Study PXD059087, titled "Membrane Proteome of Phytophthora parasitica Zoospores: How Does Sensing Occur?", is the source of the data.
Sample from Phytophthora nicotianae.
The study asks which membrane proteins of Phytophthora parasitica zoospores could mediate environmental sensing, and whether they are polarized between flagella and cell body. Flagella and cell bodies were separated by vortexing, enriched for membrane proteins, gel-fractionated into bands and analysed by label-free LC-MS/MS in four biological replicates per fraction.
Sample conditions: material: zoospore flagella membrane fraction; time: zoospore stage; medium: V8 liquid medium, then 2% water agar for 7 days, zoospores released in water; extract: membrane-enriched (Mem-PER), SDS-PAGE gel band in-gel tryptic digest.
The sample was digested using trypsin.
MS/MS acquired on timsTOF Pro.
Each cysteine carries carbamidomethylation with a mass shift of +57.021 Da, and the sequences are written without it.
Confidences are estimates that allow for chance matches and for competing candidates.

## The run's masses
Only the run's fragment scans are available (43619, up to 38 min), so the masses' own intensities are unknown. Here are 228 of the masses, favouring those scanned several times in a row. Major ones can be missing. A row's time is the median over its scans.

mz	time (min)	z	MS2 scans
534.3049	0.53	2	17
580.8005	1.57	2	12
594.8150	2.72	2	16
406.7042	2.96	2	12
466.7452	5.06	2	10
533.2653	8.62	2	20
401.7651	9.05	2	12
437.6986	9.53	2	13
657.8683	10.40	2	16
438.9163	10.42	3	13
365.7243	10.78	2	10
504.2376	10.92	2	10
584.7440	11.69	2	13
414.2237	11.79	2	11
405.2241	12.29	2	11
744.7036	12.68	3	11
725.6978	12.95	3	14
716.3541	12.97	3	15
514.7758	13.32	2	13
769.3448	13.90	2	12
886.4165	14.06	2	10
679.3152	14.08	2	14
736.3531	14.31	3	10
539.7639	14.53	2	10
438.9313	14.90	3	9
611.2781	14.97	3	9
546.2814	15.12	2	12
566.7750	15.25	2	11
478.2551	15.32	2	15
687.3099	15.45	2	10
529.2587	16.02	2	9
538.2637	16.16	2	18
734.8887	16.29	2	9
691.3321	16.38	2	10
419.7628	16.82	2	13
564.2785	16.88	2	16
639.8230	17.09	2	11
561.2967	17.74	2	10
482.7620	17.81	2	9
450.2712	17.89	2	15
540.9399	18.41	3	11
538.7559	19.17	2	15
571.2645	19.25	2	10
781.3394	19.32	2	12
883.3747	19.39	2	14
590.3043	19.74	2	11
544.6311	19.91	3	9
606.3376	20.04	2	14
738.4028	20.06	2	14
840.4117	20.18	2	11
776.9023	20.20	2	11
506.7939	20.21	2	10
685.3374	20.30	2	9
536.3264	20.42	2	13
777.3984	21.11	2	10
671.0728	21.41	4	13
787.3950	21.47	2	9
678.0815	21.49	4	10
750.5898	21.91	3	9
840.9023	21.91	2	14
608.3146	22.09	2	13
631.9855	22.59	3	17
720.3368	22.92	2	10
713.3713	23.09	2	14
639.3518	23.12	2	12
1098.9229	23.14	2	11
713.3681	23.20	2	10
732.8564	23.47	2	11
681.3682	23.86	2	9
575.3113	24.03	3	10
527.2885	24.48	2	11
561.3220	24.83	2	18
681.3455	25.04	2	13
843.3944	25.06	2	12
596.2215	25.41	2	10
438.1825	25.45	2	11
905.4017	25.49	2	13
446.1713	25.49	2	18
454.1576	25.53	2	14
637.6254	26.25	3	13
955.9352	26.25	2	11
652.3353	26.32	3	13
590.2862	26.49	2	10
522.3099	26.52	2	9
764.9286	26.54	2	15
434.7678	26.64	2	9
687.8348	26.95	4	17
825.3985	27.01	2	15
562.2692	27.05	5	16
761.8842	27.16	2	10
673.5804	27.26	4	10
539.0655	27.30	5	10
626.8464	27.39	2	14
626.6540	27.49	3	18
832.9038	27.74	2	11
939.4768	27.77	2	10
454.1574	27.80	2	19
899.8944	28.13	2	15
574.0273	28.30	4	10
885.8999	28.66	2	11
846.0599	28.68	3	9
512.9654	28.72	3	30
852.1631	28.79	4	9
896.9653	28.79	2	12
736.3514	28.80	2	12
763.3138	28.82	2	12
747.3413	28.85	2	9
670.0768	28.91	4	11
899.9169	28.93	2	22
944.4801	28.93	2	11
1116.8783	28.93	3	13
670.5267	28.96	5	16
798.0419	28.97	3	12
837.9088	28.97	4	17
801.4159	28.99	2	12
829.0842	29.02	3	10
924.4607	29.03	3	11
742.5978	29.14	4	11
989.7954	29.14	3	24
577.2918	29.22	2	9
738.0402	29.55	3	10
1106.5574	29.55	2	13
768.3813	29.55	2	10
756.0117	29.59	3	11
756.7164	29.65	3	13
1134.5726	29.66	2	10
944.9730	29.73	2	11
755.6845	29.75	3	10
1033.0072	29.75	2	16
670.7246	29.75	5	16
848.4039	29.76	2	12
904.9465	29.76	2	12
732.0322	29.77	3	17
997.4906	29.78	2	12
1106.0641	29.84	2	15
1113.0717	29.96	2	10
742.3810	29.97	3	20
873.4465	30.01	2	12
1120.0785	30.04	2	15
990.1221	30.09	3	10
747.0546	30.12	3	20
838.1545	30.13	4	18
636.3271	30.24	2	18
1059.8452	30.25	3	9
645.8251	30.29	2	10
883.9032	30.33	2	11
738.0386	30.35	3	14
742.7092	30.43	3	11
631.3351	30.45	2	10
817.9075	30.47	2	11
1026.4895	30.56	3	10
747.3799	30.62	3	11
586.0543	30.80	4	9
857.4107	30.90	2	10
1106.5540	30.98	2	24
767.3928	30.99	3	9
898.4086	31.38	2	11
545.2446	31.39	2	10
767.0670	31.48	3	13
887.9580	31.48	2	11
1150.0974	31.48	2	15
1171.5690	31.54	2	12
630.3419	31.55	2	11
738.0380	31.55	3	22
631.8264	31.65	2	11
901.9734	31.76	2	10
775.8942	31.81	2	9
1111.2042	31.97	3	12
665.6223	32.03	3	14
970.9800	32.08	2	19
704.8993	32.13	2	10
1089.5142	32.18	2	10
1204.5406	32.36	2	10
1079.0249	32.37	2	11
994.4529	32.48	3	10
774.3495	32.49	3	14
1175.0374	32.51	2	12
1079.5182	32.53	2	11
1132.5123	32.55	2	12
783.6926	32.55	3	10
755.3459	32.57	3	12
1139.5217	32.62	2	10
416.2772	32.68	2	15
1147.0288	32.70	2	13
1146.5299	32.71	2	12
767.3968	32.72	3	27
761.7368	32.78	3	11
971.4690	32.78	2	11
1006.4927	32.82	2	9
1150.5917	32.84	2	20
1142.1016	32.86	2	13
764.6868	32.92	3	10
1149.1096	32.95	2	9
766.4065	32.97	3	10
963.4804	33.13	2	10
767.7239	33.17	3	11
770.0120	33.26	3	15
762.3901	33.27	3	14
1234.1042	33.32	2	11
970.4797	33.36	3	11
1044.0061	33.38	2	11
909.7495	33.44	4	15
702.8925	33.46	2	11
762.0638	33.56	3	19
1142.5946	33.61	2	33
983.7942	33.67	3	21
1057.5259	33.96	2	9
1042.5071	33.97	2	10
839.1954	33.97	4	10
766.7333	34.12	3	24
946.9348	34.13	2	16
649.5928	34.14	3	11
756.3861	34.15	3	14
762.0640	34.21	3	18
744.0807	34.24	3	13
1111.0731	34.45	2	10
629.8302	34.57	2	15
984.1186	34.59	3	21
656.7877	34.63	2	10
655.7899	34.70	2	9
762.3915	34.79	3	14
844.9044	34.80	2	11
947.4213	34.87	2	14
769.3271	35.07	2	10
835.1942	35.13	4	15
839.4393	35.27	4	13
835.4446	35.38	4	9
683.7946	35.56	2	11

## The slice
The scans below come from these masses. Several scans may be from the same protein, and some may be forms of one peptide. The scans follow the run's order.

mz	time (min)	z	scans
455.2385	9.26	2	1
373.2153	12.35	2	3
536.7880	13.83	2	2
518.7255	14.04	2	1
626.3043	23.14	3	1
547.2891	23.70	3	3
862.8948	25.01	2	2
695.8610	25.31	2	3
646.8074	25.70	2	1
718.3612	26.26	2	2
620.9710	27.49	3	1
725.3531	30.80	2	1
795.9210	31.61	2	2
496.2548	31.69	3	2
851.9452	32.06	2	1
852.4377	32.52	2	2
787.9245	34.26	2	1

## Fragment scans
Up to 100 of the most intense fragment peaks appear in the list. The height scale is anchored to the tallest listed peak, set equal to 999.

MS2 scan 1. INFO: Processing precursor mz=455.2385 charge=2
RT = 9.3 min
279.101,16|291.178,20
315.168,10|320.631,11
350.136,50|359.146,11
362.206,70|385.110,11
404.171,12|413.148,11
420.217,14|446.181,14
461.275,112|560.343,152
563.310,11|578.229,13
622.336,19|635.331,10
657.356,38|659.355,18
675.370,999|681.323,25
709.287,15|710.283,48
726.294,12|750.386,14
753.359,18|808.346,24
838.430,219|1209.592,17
Fragment ions: 279.101 internal-YD, 315.168 internal-VAGS, 350.136 b3, 362.206 y4, 461.275 y5, 560.343 y6, 657.356 y7-18, 675.370 y7, 838.430 y8
Shortlist:
* AYDVVAGSK	99%
From: Glycerol-3-phosphate dehydrogenase (AM587_10005591, W2GX94)

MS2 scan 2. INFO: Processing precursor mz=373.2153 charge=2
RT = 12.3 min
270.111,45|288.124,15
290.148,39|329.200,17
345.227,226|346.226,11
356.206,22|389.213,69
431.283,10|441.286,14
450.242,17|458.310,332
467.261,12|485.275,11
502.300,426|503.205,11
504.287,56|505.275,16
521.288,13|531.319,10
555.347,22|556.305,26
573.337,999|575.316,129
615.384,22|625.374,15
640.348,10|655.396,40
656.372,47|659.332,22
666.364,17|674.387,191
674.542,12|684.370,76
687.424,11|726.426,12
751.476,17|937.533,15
Fragment ions: 270.111 b3-18, 288.124 b3, 345.227 y3, 441.286 y4-17, 458.310 y4, 556.305 y5-17, 573.337 y5, 656.372 y6-18, 674.387 y6
Shortlist:
* ATDILGR	98%
From: Glycerol-3-phosphate dehydrogenase (AM587_10005591, W2GX94)

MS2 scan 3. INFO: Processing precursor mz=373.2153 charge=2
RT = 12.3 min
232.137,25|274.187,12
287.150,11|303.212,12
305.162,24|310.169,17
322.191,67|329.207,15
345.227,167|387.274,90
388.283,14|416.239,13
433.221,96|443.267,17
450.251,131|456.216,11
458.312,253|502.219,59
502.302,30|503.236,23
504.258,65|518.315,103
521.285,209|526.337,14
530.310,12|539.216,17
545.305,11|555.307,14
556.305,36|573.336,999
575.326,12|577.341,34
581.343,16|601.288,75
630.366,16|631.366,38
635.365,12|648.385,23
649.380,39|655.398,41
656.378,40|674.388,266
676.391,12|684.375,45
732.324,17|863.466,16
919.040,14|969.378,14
The same precursor as scan 2 and at about the same time. Shared peaks include that scan's y3, y4, y5 and y6.
Fragment ions: 345.227 y3, 458.312 y4, 573.336 y5, 656.378 y6-18, 674.388 y6
Shortlist:
* ATDILGR	99%
From: Glycerol-3-phosphate dehydrogenase (AM587_10005591, W2GX94)

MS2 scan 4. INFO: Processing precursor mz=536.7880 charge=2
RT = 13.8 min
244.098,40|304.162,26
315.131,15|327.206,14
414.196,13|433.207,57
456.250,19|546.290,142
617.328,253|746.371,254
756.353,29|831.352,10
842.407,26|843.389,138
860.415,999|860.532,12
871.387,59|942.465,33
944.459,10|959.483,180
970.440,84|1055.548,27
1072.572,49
Fragment ions: 304.162 y2, 315.131 internal-NEA, 327.206 b3, 433.207 y3, 456.250 b4, 546.290 y4, 617.328 y5, 746.371 y6, 842.407 y7-18, 843.389 y7-17, 860.415 y7, 942.465 y8-17, 959.483 y8, 1072.572 precursor
Shortlist:
* LVNEALEER	99%
From: Glycerol-3-phosphate dehydrogenase (AM587_10005591, W2GX94)

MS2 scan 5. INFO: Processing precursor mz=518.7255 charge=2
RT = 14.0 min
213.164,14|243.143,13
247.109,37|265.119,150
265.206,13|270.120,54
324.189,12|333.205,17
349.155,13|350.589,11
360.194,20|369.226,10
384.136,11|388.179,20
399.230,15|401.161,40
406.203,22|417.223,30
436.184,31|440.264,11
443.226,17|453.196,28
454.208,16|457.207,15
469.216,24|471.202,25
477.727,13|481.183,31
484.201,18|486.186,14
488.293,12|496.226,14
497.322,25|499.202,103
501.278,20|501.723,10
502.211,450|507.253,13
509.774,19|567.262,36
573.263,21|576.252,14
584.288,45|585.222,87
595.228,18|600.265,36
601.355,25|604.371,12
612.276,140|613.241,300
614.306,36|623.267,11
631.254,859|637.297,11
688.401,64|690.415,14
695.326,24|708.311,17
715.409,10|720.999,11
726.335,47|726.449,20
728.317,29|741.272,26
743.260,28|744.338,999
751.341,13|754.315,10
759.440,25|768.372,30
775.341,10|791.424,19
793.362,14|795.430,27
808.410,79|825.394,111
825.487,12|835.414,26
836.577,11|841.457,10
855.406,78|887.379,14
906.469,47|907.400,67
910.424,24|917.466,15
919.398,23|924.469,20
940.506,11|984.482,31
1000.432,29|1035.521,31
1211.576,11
Fragment ions: 265.119 a2, 270.120 y2, 384.136 y3-17, 401.161 y3, 406.203 b3, 454.208 y7^2, 484.201 y4-18, 499.202 internal-ETMH, 502.211 y4, 613.241 y5-18, 631.254 y5, 726.335 y6-18, 744.338 y6, 907.400 y7
Shortlist:
* EYLETMHN	99%
From: Glycerol-3-phosphate dehydrogenase (AM587_10005591, W2GX94)

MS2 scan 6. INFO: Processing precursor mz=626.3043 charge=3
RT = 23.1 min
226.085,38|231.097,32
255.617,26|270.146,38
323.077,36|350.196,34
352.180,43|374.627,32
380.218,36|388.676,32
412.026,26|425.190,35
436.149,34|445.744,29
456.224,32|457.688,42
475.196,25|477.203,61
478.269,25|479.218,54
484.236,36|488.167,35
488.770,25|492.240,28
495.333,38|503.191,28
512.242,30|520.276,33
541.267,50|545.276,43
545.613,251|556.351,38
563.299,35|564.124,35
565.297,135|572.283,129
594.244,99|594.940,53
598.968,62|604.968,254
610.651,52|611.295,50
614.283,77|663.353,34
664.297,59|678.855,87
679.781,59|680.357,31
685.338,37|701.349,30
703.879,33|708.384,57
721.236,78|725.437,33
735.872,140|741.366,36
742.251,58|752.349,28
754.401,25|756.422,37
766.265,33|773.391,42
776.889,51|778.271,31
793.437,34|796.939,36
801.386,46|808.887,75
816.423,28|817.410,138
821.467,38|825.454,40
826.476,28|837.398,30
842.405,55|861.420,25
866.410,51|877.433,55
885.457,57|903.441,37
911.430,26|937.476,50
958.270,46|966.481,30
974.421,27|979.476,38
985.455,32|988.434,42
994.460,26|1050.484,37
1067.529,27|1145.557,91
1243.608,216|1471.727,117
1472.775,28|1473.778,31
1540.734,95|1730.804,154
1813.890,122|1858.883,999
Fragment ions: 226.085 b2-18, 492.240 y8-17^2, 503.191 b4-18, 545.276 y13^3, 604.968 precursor-64^3, 678.855 y11^2, 701.349 y5, 703.879 y12-64^2, 708.384 y6-64, 735.872 y12^2, 808.887 y13-17^2, 817.410 y13^2, 821.467 y7-64, 885.457 y7, 974.421 b8-18, 1243.608 y10, 1730.804 y14-17
Shortlist:
* ENYNLDKDIAEHLM[Oxidation]R	90%
From: Glycerol-3-phosphate dehydrogenase (AM587_10005591, W2GX94)

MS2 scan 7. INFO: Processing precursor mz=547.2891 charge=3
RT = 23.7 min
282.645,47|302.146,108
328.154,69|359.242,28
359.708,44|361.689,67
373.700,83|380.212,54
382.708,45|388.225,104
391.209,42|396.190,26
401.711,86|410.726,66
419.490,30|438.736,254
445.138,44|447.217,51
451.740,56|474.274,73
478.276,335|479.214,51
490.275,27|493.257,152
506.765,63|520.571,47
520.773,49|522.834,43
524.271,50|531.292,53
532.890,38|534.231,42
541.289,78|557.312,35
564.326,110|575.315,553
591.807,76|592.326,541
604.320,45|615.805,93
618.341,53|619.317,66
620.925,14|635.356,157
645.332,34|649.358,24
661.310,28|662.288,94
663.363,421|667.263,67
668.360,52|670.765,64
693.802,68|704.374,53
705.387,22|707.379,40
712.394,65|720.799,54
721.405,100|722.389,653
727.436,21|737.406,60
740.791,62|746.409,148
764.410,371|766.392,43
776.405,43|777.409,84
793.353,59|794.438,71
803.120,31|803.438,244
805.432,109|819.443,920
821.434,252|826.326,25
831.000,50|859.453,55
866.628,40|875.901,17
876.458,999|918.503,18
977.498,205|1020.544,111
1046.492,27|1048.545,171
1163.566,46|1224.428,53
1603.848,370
Fragment ions: 359.242 y3, 361.689 y6^2, 373.700 b8-18^2, 382.708 b8^2, 401.711 y7-17^2, 438.736 y8^2, 474.274 y4, 478.276 b5, 524.271 b11-18^2, 541.289 precursor-18^3, 557.312 y5-18, 564.326 a6, 575.315 y5, 592.326 b6, 645.332 internal-PFTDAI, 663.363 b7, 704.374 y6-18, 707.379 y14-18^2, 722.389 y6, 746.409 b8-18, 764.410 b8, 776.405 y15-17^2, 819.443 y7, 821.434 b9, 859.453 y8-17, 876.458 y8, 977.498 y9, 1048.545 y10
Shortlist:
* AHAVVNATGPFTDAIR	99%
From: Glycerol-3-phosphate dehydrogenase (AM587_10005591, W2GX94)

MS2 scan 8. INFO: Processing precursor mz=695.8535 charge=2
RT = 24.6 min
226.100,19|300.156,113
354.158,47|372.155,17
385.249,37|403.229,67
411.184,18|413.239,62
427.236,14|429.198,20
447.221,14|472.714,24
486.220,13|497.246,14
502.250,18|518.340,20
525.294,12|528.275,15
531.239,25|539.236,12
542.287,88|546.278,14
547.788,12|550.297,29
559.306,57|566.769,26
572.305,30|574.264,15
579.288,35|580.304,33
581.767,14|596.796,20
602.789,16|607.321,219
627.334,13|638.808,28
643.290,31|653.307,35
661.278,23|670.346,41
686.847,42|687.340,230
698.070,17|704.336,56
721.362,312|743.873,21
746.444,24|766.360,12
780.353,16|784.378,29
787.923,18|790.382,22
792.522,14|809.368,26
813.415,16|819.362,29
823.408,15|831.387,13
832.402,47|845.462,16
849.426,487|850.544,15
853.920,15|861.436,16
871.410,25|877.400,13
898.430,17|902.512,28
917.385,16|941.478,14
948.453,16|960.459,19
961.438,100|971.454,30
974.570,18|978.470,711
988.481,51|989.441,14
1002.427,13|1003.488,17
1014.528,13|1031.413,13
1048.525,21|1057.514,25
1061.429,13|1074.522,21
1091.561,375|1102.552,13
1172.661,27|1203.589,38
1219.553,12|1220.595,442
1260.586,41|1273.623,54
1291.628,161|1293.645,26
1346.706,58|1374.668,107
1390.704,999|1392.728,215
Fragment ions: 300.156 b3, 372.155 internal-EQN, 403.229 y3, 413.239 b4, 542.287 b5, 546.278 y9^2, 550.297 y4, 607.321 y5, 653.307 b6-17, 670.346 b6, 686.847 precursor-18^2, 687.340 precursor-17^2, 704.336 y6-17, 721.362 y6, 766.360 b7-18, 784.378 b7, 823.408 b8-18, 832.402 y7-17, 849.426 y7, 960.459 y8-18, 961.438 y8-17, 971.454 b9-17, 978.470 y8, 988.481 b9, 1074.522 y9-17, 1091.561 y9, 1220.595 y10, 1273.623 y11-18, 1291.628 y11, 1390.704 precursor
Shortlist:
* VAEIEQNGFLDR	99%
From: Glycerol-3-phosphate dehydrogenase (AM587_10005591, W2GX94)

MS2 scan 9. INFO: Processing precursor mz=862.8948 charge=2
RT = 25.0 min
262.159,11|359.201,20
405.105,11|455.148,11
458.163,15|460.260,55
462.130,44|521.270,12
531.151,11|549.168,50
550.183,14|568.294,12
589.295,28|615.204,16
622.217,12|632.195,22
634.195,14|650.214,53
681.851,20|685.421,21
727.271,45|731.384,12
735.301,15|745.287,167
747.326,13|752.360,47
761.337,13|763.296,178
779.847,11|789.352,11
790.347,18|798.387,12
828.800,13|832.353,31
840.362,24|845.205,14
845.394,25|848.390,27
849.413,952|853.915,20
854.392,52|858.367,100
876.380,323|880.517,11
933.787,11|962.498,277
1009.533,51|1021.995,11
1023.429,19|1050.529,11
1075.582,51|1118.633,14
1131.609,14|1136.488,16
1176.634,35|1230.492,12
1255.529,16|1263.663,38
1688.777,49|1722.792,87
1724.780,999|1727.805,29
Fragment ions: 359.201 y3, 405.105 b3, 462.130 b4, 531.151 b5-18, 549.168 b5, 589.295 y5, 622.217 a6, 632.195 b6-18, 650.214 b6, 735.301 a7, 745.287 b7-18, 752.360 y6, 763.296 b7, 848.390 a8, 849.413 y7, 854.392 precursor-17^2, 858.367 b8-18, 876.380 b8, 962.498 y8, 1075.582 y9, 1136.488 b10, 1176.634 y10, 1263.663 y11, 1724.780 precursor
Shortlist:
* CEDGSTIIPYETPSR	99%
From: Glycerol-3-phosphate dehydrogenase (AM587_10005591, W2GX94)

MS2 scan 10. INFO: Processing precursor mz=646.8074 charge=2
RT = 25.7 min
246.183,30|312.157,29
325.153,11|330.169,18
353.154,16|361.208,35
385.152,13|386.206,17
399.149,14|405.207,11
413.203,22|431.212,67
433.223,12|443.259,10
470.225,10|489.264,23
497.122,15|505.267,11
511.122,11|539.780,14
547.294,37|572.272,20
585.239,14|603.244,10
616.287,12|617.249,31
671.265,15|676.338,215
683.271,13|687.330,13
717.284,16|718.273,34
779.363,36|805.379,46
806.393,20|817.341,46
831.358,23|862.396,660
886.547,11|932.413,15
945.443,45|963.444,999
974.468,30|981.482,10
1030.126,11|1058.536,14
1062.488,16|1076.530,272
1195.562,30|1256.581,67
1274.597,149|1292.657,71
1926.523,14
Fragment ions: 246.183 y2, 312.157 b3-18, 330.169 b3, 361.208 y3, 413.203 b4-18, 431.212 b4, 470.225 b5-18, 547.294 y4, 676.338 y5, 805.379 y6, 862.396 y7, 932.413 b8, 945.443 y8-18, 963.444 y8, 1058.536 y9-18, 1076.530 y9
Shortlist:
* DTLTGEEWDVK	99%
From: Glycerol-3-phosphate dehydrogenase (AM587_10005591, W2GX94)

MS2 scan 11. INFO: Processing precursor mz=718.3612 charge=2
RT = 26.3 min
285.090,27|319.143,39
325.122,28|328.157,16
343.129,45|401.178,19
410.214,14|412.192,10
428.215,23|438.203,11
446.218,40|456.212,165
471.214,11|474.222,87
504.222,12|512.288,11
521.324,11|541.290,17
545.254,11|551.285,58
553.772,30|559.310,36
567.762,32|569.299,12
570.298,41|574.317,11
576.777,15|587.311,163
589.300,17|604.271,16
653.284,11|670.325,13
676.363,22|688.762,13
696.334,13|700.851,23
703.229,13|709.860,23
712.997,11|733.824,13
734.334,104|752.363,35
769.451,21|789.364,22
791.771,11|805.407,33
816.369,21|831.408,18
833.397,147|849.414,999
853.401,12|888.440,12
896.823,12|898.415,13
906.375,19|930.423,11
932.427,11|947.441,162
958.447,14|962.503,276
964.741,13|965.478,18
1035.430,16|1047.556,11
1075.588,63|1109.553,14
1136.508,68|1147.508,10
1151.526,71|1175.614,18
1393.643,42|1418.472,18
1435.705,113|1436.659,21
Compared with scan 9, the neutral mass is about 289.07 Da lighter. Shared peaks include that scan's y5, y6, y7, y8 and y9. Moved by the same mass: scan 9's b7 to 474.222 (b5 here), b8 to 587.311 (b6 here).
Fragment ions: 343.129 b4-18, 456.212 b5-18, 474.222 b5, 559.310 a6, 569.299 b6-18, 587.311 b6, 589.300 y5, 752.363 y6, 831.408 y7-18, 849.414 y7, 962.503 y8, 1075.588 y9
Shortlist:
* DGSTIIPYETPSR	90%
From: Glycerol-3-phosphate dehydrogenase (AM587_10005591, W2GX94)

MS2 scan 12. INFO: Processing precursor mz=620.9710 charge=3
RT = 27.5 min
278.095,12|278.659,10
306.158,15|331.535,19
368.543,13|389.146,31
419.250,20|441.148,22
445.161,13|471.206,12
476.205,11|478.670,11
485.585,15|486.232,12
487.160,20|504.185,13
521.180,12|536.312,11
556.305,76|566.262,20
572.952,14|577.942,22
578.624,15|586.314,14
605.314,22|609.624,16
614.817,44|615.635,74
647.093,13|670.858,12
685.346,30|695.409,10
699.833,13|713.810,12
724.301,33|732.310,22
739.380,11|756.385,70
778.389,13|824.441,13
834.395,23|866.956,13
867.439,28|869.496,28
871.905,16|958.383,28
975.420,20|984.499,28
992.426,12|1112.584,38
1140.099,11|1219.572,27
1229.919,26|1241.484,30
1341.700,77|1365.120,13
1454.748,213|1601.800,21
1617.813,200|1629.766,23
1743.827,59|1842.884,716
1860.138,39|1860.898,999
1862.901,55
Fragment ions: 278.659 y4^2, 306.158 y2, 389.146 b3-18, 419.250 y3, 485.585 y12^3, 556.305 y4, 605.314 y10-18^2, 670.858 y11^2, 685.346 y5, 756.385 y6, 975.420 b8-17, 984.499 y8, 992.426 b8, 1112.584 y9, 1454.748 y12, 1617.813 y13, 1860.898 precursor
Shortlist:
* ENYNLDKDIAEHLMR	99%
From: Glycerol-3-phosphate dehydrogenase (AM587_10005591, W2GX94)

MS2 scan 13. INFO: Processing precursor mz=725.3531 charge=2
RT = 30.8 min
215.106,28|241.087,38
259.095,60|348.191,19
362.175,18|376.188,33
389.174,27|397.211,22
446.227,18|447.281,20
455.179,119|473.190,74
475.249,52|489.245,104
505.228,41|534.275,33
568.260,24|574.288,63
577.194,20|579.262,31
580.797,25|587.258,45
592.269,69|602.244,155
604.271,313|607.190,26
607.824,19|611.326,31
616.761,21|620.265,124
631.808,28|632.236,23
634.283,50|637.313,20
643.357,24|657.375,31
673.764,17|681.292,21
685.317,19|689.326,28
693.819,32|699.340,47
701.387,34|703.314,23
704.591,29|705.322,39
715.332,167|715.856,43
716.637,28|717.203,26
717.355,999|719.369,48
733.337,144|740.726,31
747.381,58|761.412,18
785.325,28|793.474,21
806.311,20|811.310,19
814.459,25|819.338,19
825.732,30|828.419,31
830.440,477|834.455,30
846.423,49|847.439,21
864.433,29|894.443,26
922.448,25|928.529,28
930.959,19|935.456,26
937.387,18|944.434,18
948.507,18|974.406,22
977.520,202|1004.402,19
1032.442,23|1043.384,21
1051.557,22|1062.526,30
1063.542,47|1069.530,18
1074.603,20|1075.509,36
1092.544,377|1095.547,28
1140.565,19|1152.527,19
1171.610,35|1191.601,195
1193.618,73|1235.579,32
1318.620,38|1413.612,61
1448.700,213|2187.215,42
Fragment ions: 259.095 b2, 362.175 internal-VDF, 376.188 internal-DFI, 455.179 b4-18, 473.190 b4, 489.245 y4, 602.244 b5-18, 604.271 y5, 620.265 b5, 699.340 y6-18, 715.332 b6-18, 717.355 y6, 733.337 b6, 828.419 b7-18, 830.440 y7, 846.423 b7, 977.520 y8, 1075.509 y9-17, 1092.544 y9, 1191.601 y10
Shortlist:
* EEVDFIIDEANR	99%
From: Glycerol-3-phosphate dehydrogenase (AM587_10005591, W2GX94)

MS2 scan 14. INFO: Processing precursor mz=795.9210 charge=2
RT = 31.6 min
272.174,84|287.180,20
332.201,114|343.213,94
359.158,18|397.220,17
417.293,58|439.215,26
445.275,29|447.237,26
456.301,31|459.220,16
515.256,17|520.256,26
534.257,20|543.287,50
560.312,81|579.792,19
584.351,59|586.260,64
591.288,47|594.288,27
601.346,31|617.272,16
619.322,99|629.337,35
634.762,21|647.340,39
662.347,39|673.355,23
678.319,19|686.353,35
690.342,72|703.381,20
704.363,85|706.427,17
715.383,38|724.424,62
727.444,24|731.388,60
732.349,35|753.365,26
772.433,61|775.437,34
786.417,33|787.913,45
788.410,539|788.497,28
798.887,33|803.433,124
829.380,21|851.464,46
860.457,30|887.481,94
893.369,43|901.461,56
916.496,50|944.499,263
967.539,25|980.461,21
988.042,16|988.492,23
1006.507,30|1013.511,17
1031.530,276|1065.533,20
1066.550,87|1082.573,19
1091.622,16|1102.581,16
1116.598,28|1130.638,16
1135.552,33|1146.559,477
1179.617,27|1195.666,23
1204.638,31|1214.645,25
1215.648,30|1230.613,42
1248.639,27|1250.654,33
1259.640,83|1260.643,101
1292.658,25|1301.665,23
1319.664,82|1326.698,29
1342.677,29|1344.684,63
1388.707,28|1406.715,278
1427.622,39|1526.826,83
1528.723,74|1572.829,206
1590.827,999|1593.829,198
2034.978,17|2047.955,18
Fragment ions: 272.174 y2, 332.201 b3, 343.213 y3, 359.158 internal-DSGV, 445.275 b4, 456.301 y4, 560.312 b5, 584.351 y5, 629.337 b6-18, 647.340 b6, 686.353 b7-18, 704.363 b7, 731.388 y6, 775.437 a8, 788.410 y7, 803.433 b8, 860.457 b9, 887.481 y8, 944.499 y9, 967.539 y10-64, 1013.511 y10-18, 1031.530 y10, 1135.552 b11, 1146.559 y11, 1230.613 b12-18, 1248.639 b12, 1259.640 y12, 1260.643 y12 M+1, 1301.665 b13-18, 1319.664 b13, 1388.707 y13-18, 1406.715 y13, 1590.827 precursor
Shortlist:
* LAFIDSGVGM[Oxidation]QLAPR	99%
From: Glycerol-3-phosphate dehydrogenase (AM587_10005591, W2GX94)

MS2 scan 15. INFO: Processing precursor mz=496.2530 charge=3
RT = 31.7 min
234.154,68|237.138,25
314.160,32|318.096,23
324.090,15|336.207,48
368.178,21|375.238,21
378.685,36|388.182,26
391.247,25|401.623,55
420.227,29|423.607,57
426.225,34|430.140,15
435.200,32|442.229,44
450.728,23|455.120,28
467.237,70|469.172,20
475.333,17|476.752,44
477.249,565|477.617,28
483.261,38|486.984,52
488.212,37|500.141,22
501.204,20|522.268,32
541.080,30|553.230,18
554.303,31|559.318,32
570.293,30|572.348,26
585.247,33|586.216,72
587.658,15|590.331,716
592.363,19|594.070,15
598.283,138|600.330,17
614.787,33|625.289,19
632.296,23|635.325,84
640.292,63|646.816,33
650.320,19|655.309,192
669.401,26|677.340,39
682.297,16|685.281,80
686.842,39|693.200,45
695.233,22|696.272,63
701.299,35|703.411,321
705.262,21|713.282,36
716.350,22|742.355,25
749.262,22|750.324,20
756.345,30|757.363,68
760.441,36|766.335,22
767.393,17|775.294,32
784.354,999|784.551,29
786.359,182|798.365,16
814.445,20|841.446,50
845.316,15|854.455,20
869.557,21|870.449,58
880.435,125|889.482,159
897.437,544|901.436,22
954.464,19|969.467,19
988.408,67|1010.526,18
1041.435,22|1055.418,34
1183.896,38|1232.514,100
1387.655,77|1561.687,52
Fragment ions: 237.138 internal-VH, 336.207 b3, 368.178 internal-VHM, 420.227 y3, 477.249 y4, 570.293 a5, 590.331 y5, 598.283 b5, 655.309 b6, 703.411 y6, 766.335 b7-18, 784.354 b7, 814.445 y7-18, 889.482 y8, 897.437 b8, 1010.526 b9
Shortlist:
* VVHMMGELLGWSK	90%
From: Glycerol-3-phosphate dehydrogenase (AM587_10005591, W2GX94)

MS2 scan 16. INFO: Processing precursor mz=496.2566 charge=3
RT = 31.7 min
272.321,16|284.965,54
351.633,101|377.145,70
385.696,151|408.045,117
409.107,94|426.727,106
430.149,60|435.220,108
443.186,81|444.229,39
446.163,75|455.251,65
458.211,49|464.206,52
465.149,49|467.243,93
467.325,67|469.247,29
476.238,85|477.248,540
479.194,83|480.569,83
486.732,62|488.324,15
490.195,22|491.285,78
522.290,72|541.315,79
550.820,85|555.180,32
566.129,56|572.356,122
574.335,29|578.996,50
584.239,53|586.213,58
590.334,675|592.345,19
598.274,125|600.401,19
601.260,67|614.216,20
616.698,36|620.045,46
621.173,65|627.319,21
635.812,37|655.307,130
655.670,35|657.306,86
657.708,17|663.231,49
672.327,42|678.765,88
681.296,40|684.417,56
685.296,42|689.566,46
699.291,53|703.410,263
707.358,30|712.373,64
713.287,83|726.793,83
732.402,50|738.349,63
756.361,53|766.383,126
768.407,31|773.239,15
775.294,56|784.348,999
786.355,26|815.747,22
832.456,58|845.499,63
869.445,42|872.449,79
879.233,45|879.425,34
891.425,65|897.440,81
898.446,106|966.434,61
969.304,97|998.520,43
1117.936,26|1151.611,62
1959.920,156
The same precursor as scan 15 and at about the same time. Shared peaks include that scan's b5, b6, b7, b8, y4, y5 and y6.
Fragment ions: 467.243 b4, 477.248 y4, 590.334 y5, 598.274 b5, 627.319 b11^2, 635.812 y11-18^2, 655.307 b6, 703.410 y6, 784.348 b7, 832.456 y7, 872.449 y8-17, 879.425 b8-18, 897.440 b8
Shortlist:
* VVHMMGELLGWSK	99%
From: Glycerol-3-phosphate dehydrogenase (AM587_10005591, W2GX94)

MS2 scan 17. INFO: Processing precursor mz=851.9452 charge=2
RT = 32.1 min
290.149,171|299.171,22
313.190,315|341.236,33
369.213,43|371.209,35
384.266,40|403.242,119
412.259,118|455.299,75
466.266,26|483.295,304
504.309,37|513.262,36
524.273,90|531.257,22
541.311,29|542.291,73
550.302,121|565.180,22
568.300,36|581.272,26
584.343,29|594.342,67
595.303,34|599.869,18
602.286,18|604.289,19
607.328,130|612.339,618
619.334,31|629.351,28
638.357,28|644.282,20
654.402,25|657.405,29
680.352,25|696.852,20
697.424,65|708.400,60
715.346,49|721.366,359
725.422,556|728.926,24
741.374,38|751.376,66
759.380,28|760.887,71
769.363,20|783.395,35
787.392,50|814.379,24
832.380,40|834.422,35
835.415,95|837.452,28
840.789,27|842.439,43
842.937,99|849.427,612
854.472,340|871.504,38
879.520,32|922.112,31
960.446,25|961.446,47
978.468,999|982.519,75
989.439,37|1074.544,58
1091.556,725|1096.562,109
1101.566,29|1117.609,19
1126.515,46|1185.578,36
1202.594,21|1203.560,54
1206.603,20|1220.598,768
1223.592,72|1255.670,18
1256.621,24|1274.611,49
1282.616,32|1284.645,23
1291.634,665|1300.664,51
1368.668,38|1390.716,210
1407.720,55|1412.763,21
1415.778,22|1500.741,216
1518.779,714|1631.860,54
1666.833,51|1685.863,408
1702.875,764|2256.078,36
Relative to scan 8, the neutral mass is about 312.18 Da heavier. Shared peaks include that scan's y4, y5, y6, y7, y8, y9, y10 and y11. Moved by the same mass: scan 8's b3 to 612.339 (b6 here), b4 to 725.422 (b7 here), b5 to 854.472 (b8 here), b6 to 982.519 (b9 here), b7 to 1096.562 (b10 here).
Fragment ions: 290.149 y2, 299.171 internal-QVA, 313.190 b3, 384.266 a4, 412.259 b4, 455.299 a5, 466.266 b5-17, 483.295 b5, 550.302 y4, 584.343 a6, 595.303 b6-17, 602.286 y10-17^2, 607.328 y5, 612.339 b6, 697.424 a7, 708.400 b7-17, 721.366 y6, 725.422 b7, 751.376 y13-17^2, 837.452 b8-17, 842.937 precursor-18^2, 849.427 y7, 854.472 b8, 960.446 y8-18, 961.446 y8-17, 978.468 y8, 982.519 b9, 1074.544 y9-17, 1091.556 y9, 1096.562 b10, 1202.594 y10-18, 1203.560 y10-17, 1220.598 y10, 1274.611 y11-17, 1291.634 y11, 1300.664 b12, 1390.716 y12, 1500.741 y13-18, 1518.779 y13, 1631.860 y14
Shortlist:
* ALQVAEIEQNGFLDR	99%
From: Glycerol-3-phosphate dehydrogenase (AM587_10005591, W2GX94)

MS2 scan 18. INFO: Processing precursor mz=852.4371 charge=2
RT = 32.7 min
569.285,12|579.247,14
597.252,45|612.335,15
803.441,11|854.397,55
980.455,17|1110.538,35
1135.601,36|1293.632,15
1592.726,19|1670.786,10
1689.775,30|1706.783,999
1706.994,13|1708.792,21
Fragment ions: none
Shortlist: none found

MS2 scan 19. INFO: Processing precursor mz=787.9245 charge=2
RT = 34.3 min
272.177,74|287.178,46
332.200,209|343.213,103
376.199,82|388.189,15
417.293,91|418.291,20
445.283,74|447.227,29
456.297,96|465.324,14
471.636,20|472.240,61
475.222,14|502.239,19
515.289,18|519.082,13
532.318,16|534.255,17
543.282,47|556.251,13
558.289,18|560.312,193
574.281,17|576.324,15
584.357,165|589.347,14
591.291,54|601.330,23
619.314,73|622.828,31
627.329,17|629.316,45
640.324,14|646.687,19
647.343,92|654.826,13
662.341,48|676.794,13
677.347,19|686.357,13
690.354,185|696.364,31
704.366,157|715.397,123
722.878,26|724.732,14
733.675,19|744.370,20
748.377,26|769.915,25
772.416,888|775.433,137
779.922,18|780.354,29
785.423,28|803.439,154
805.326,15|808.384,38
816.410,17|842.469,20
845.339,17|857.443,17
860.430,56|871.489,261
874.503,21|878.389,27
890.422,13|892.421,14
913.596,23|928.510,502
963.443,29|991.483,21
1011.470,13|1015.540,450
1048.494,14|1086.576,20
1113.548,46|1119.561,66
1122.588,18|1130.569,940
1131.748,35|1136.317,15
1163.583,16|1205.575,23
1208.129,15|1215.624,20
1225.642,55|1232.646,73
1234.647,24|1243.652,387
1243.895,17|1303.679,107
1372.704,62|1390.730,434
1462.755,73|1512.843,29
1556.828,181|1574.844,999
Compared with scan 14, this peptide measures about 15.99 Da lighter. The peaks in common include that scan's b5, b6, b7, b8, y2, y3, y4 and y5. Shifted by that mass: that scan's b11 to 1119.561, b12 to 1232.646, b13 to 1303.679, y6 to 715.397, y7 to 772.416.
Fragment ions: 272.177 y2, 332.200 b3, 343.213 y3, 445.283 b4, 447.227 internal-AFID, 456.297 y4, 532.318 a5, 560.312 b5, 584.357 y5, 647.343 b6, 686.357 b7-18, 704.366 b7, 715.397 y6, 722.878 y14-17^2, 772.416 y7, 785.423 b8-18, 803.439 b8, 871.489 y8, 928.510 y9, 1015.540 y10, 1113.548 y11-17, 1119.561 b11, 1130.569 y11, 1215.624 b12-17, 1225.642 y12-18, 1232.646 b12, 1243.652 y12, 1303.679 b13, 1372.704 y13-18, 1390.730 y13, 1574.844 precursor
Shortlist:
* LAFIDSGVGMQLAPR	99%
From: Glycerol-3-phosphate dehydrogenase (AM587_10005591, W2GX94)

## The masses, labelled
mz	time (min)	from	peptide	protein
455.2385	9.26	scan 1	AYDVVAGSK	Glycerol-3-phosphate dehydrogenase (W2GX94)
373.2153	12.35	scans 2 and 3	ATDILGR	Glycerol-3-phosphate dehydrogenase (W2GX94)
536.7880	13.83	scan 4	LVNEALEER	Glycerol-3-phosphate dehydrogenase (W2GX94)
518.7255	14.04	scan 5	EYLETMHN	Glycerol-3-phosphate dehydrogenase (W2GX94)
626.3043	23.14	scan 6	ENYNLDKDIAEHLM[Oxidation]R	Glycerol-3-phosphate dehydrogenase (W2GX94)
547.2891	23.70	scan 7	AHAVVNATGPFTDAIR	Glycerol-3-phosphate dehydrogenase (W2GX94)
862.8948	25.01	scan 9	CEDGSTIIPYETPSR	Glycerol-3-phosphate dehydrogenase (W2GX94)
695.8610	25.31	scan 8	VAEIEQNGFLDR	Glycerol-3-phosphate dehydrogenase (W2GX94)
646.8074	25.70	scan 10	DTLTGEEWDVK	Glycerol-3-phosphate dehydrogenase (W2GX94)
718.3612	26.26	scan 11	DGSTIIPYETPSR	Glycerol-3-phosphate dehydrogenase (W2GX94)
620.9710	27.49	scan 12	ENYNLDKDIAEHLMR	Glycerol-3-phosphate dehydrogenase (W2GX94)
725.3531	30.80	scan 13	EEVDFIIDEANR	Glycerol-3-phosphate dehydrogenase (W2GX94)
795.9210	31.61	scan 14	LAFIDSGVGM[Oxidation]QLAPR	Glycerol-3-phosphate dehydrogenase (W2GX94)
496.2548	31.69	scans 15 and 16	VVHMMGELLGWSK	Glycerol-3-phosphate dehydrogenase (W2GX94)
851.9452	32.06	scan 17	ALQVAEIEQNGFLDR	Glycerol-3-phosphate dehydrogenase (W2GX94)
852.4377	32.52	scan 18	no label	-
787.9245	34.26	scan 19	LAFIDSGVGMQLAPR	Glycerol-3-phosphate dehydrogenase (W2GX94)

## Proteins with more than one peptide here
- Scans 1, 2, 3, 4, 5, 6, 7, 8, 9, 10, 11, 12, 13, 14, 15, 16, 17 and 19: 14 peptides of Glycerol-3-phosphate dehydrogenase (AM587_10005591, W2GX94). These scans cover residues 46-60, 138-146, 181-189, 270-296, 368-379, 493-507, 513-527, 559-565, 569-596 and 608-615 of its 615 residues.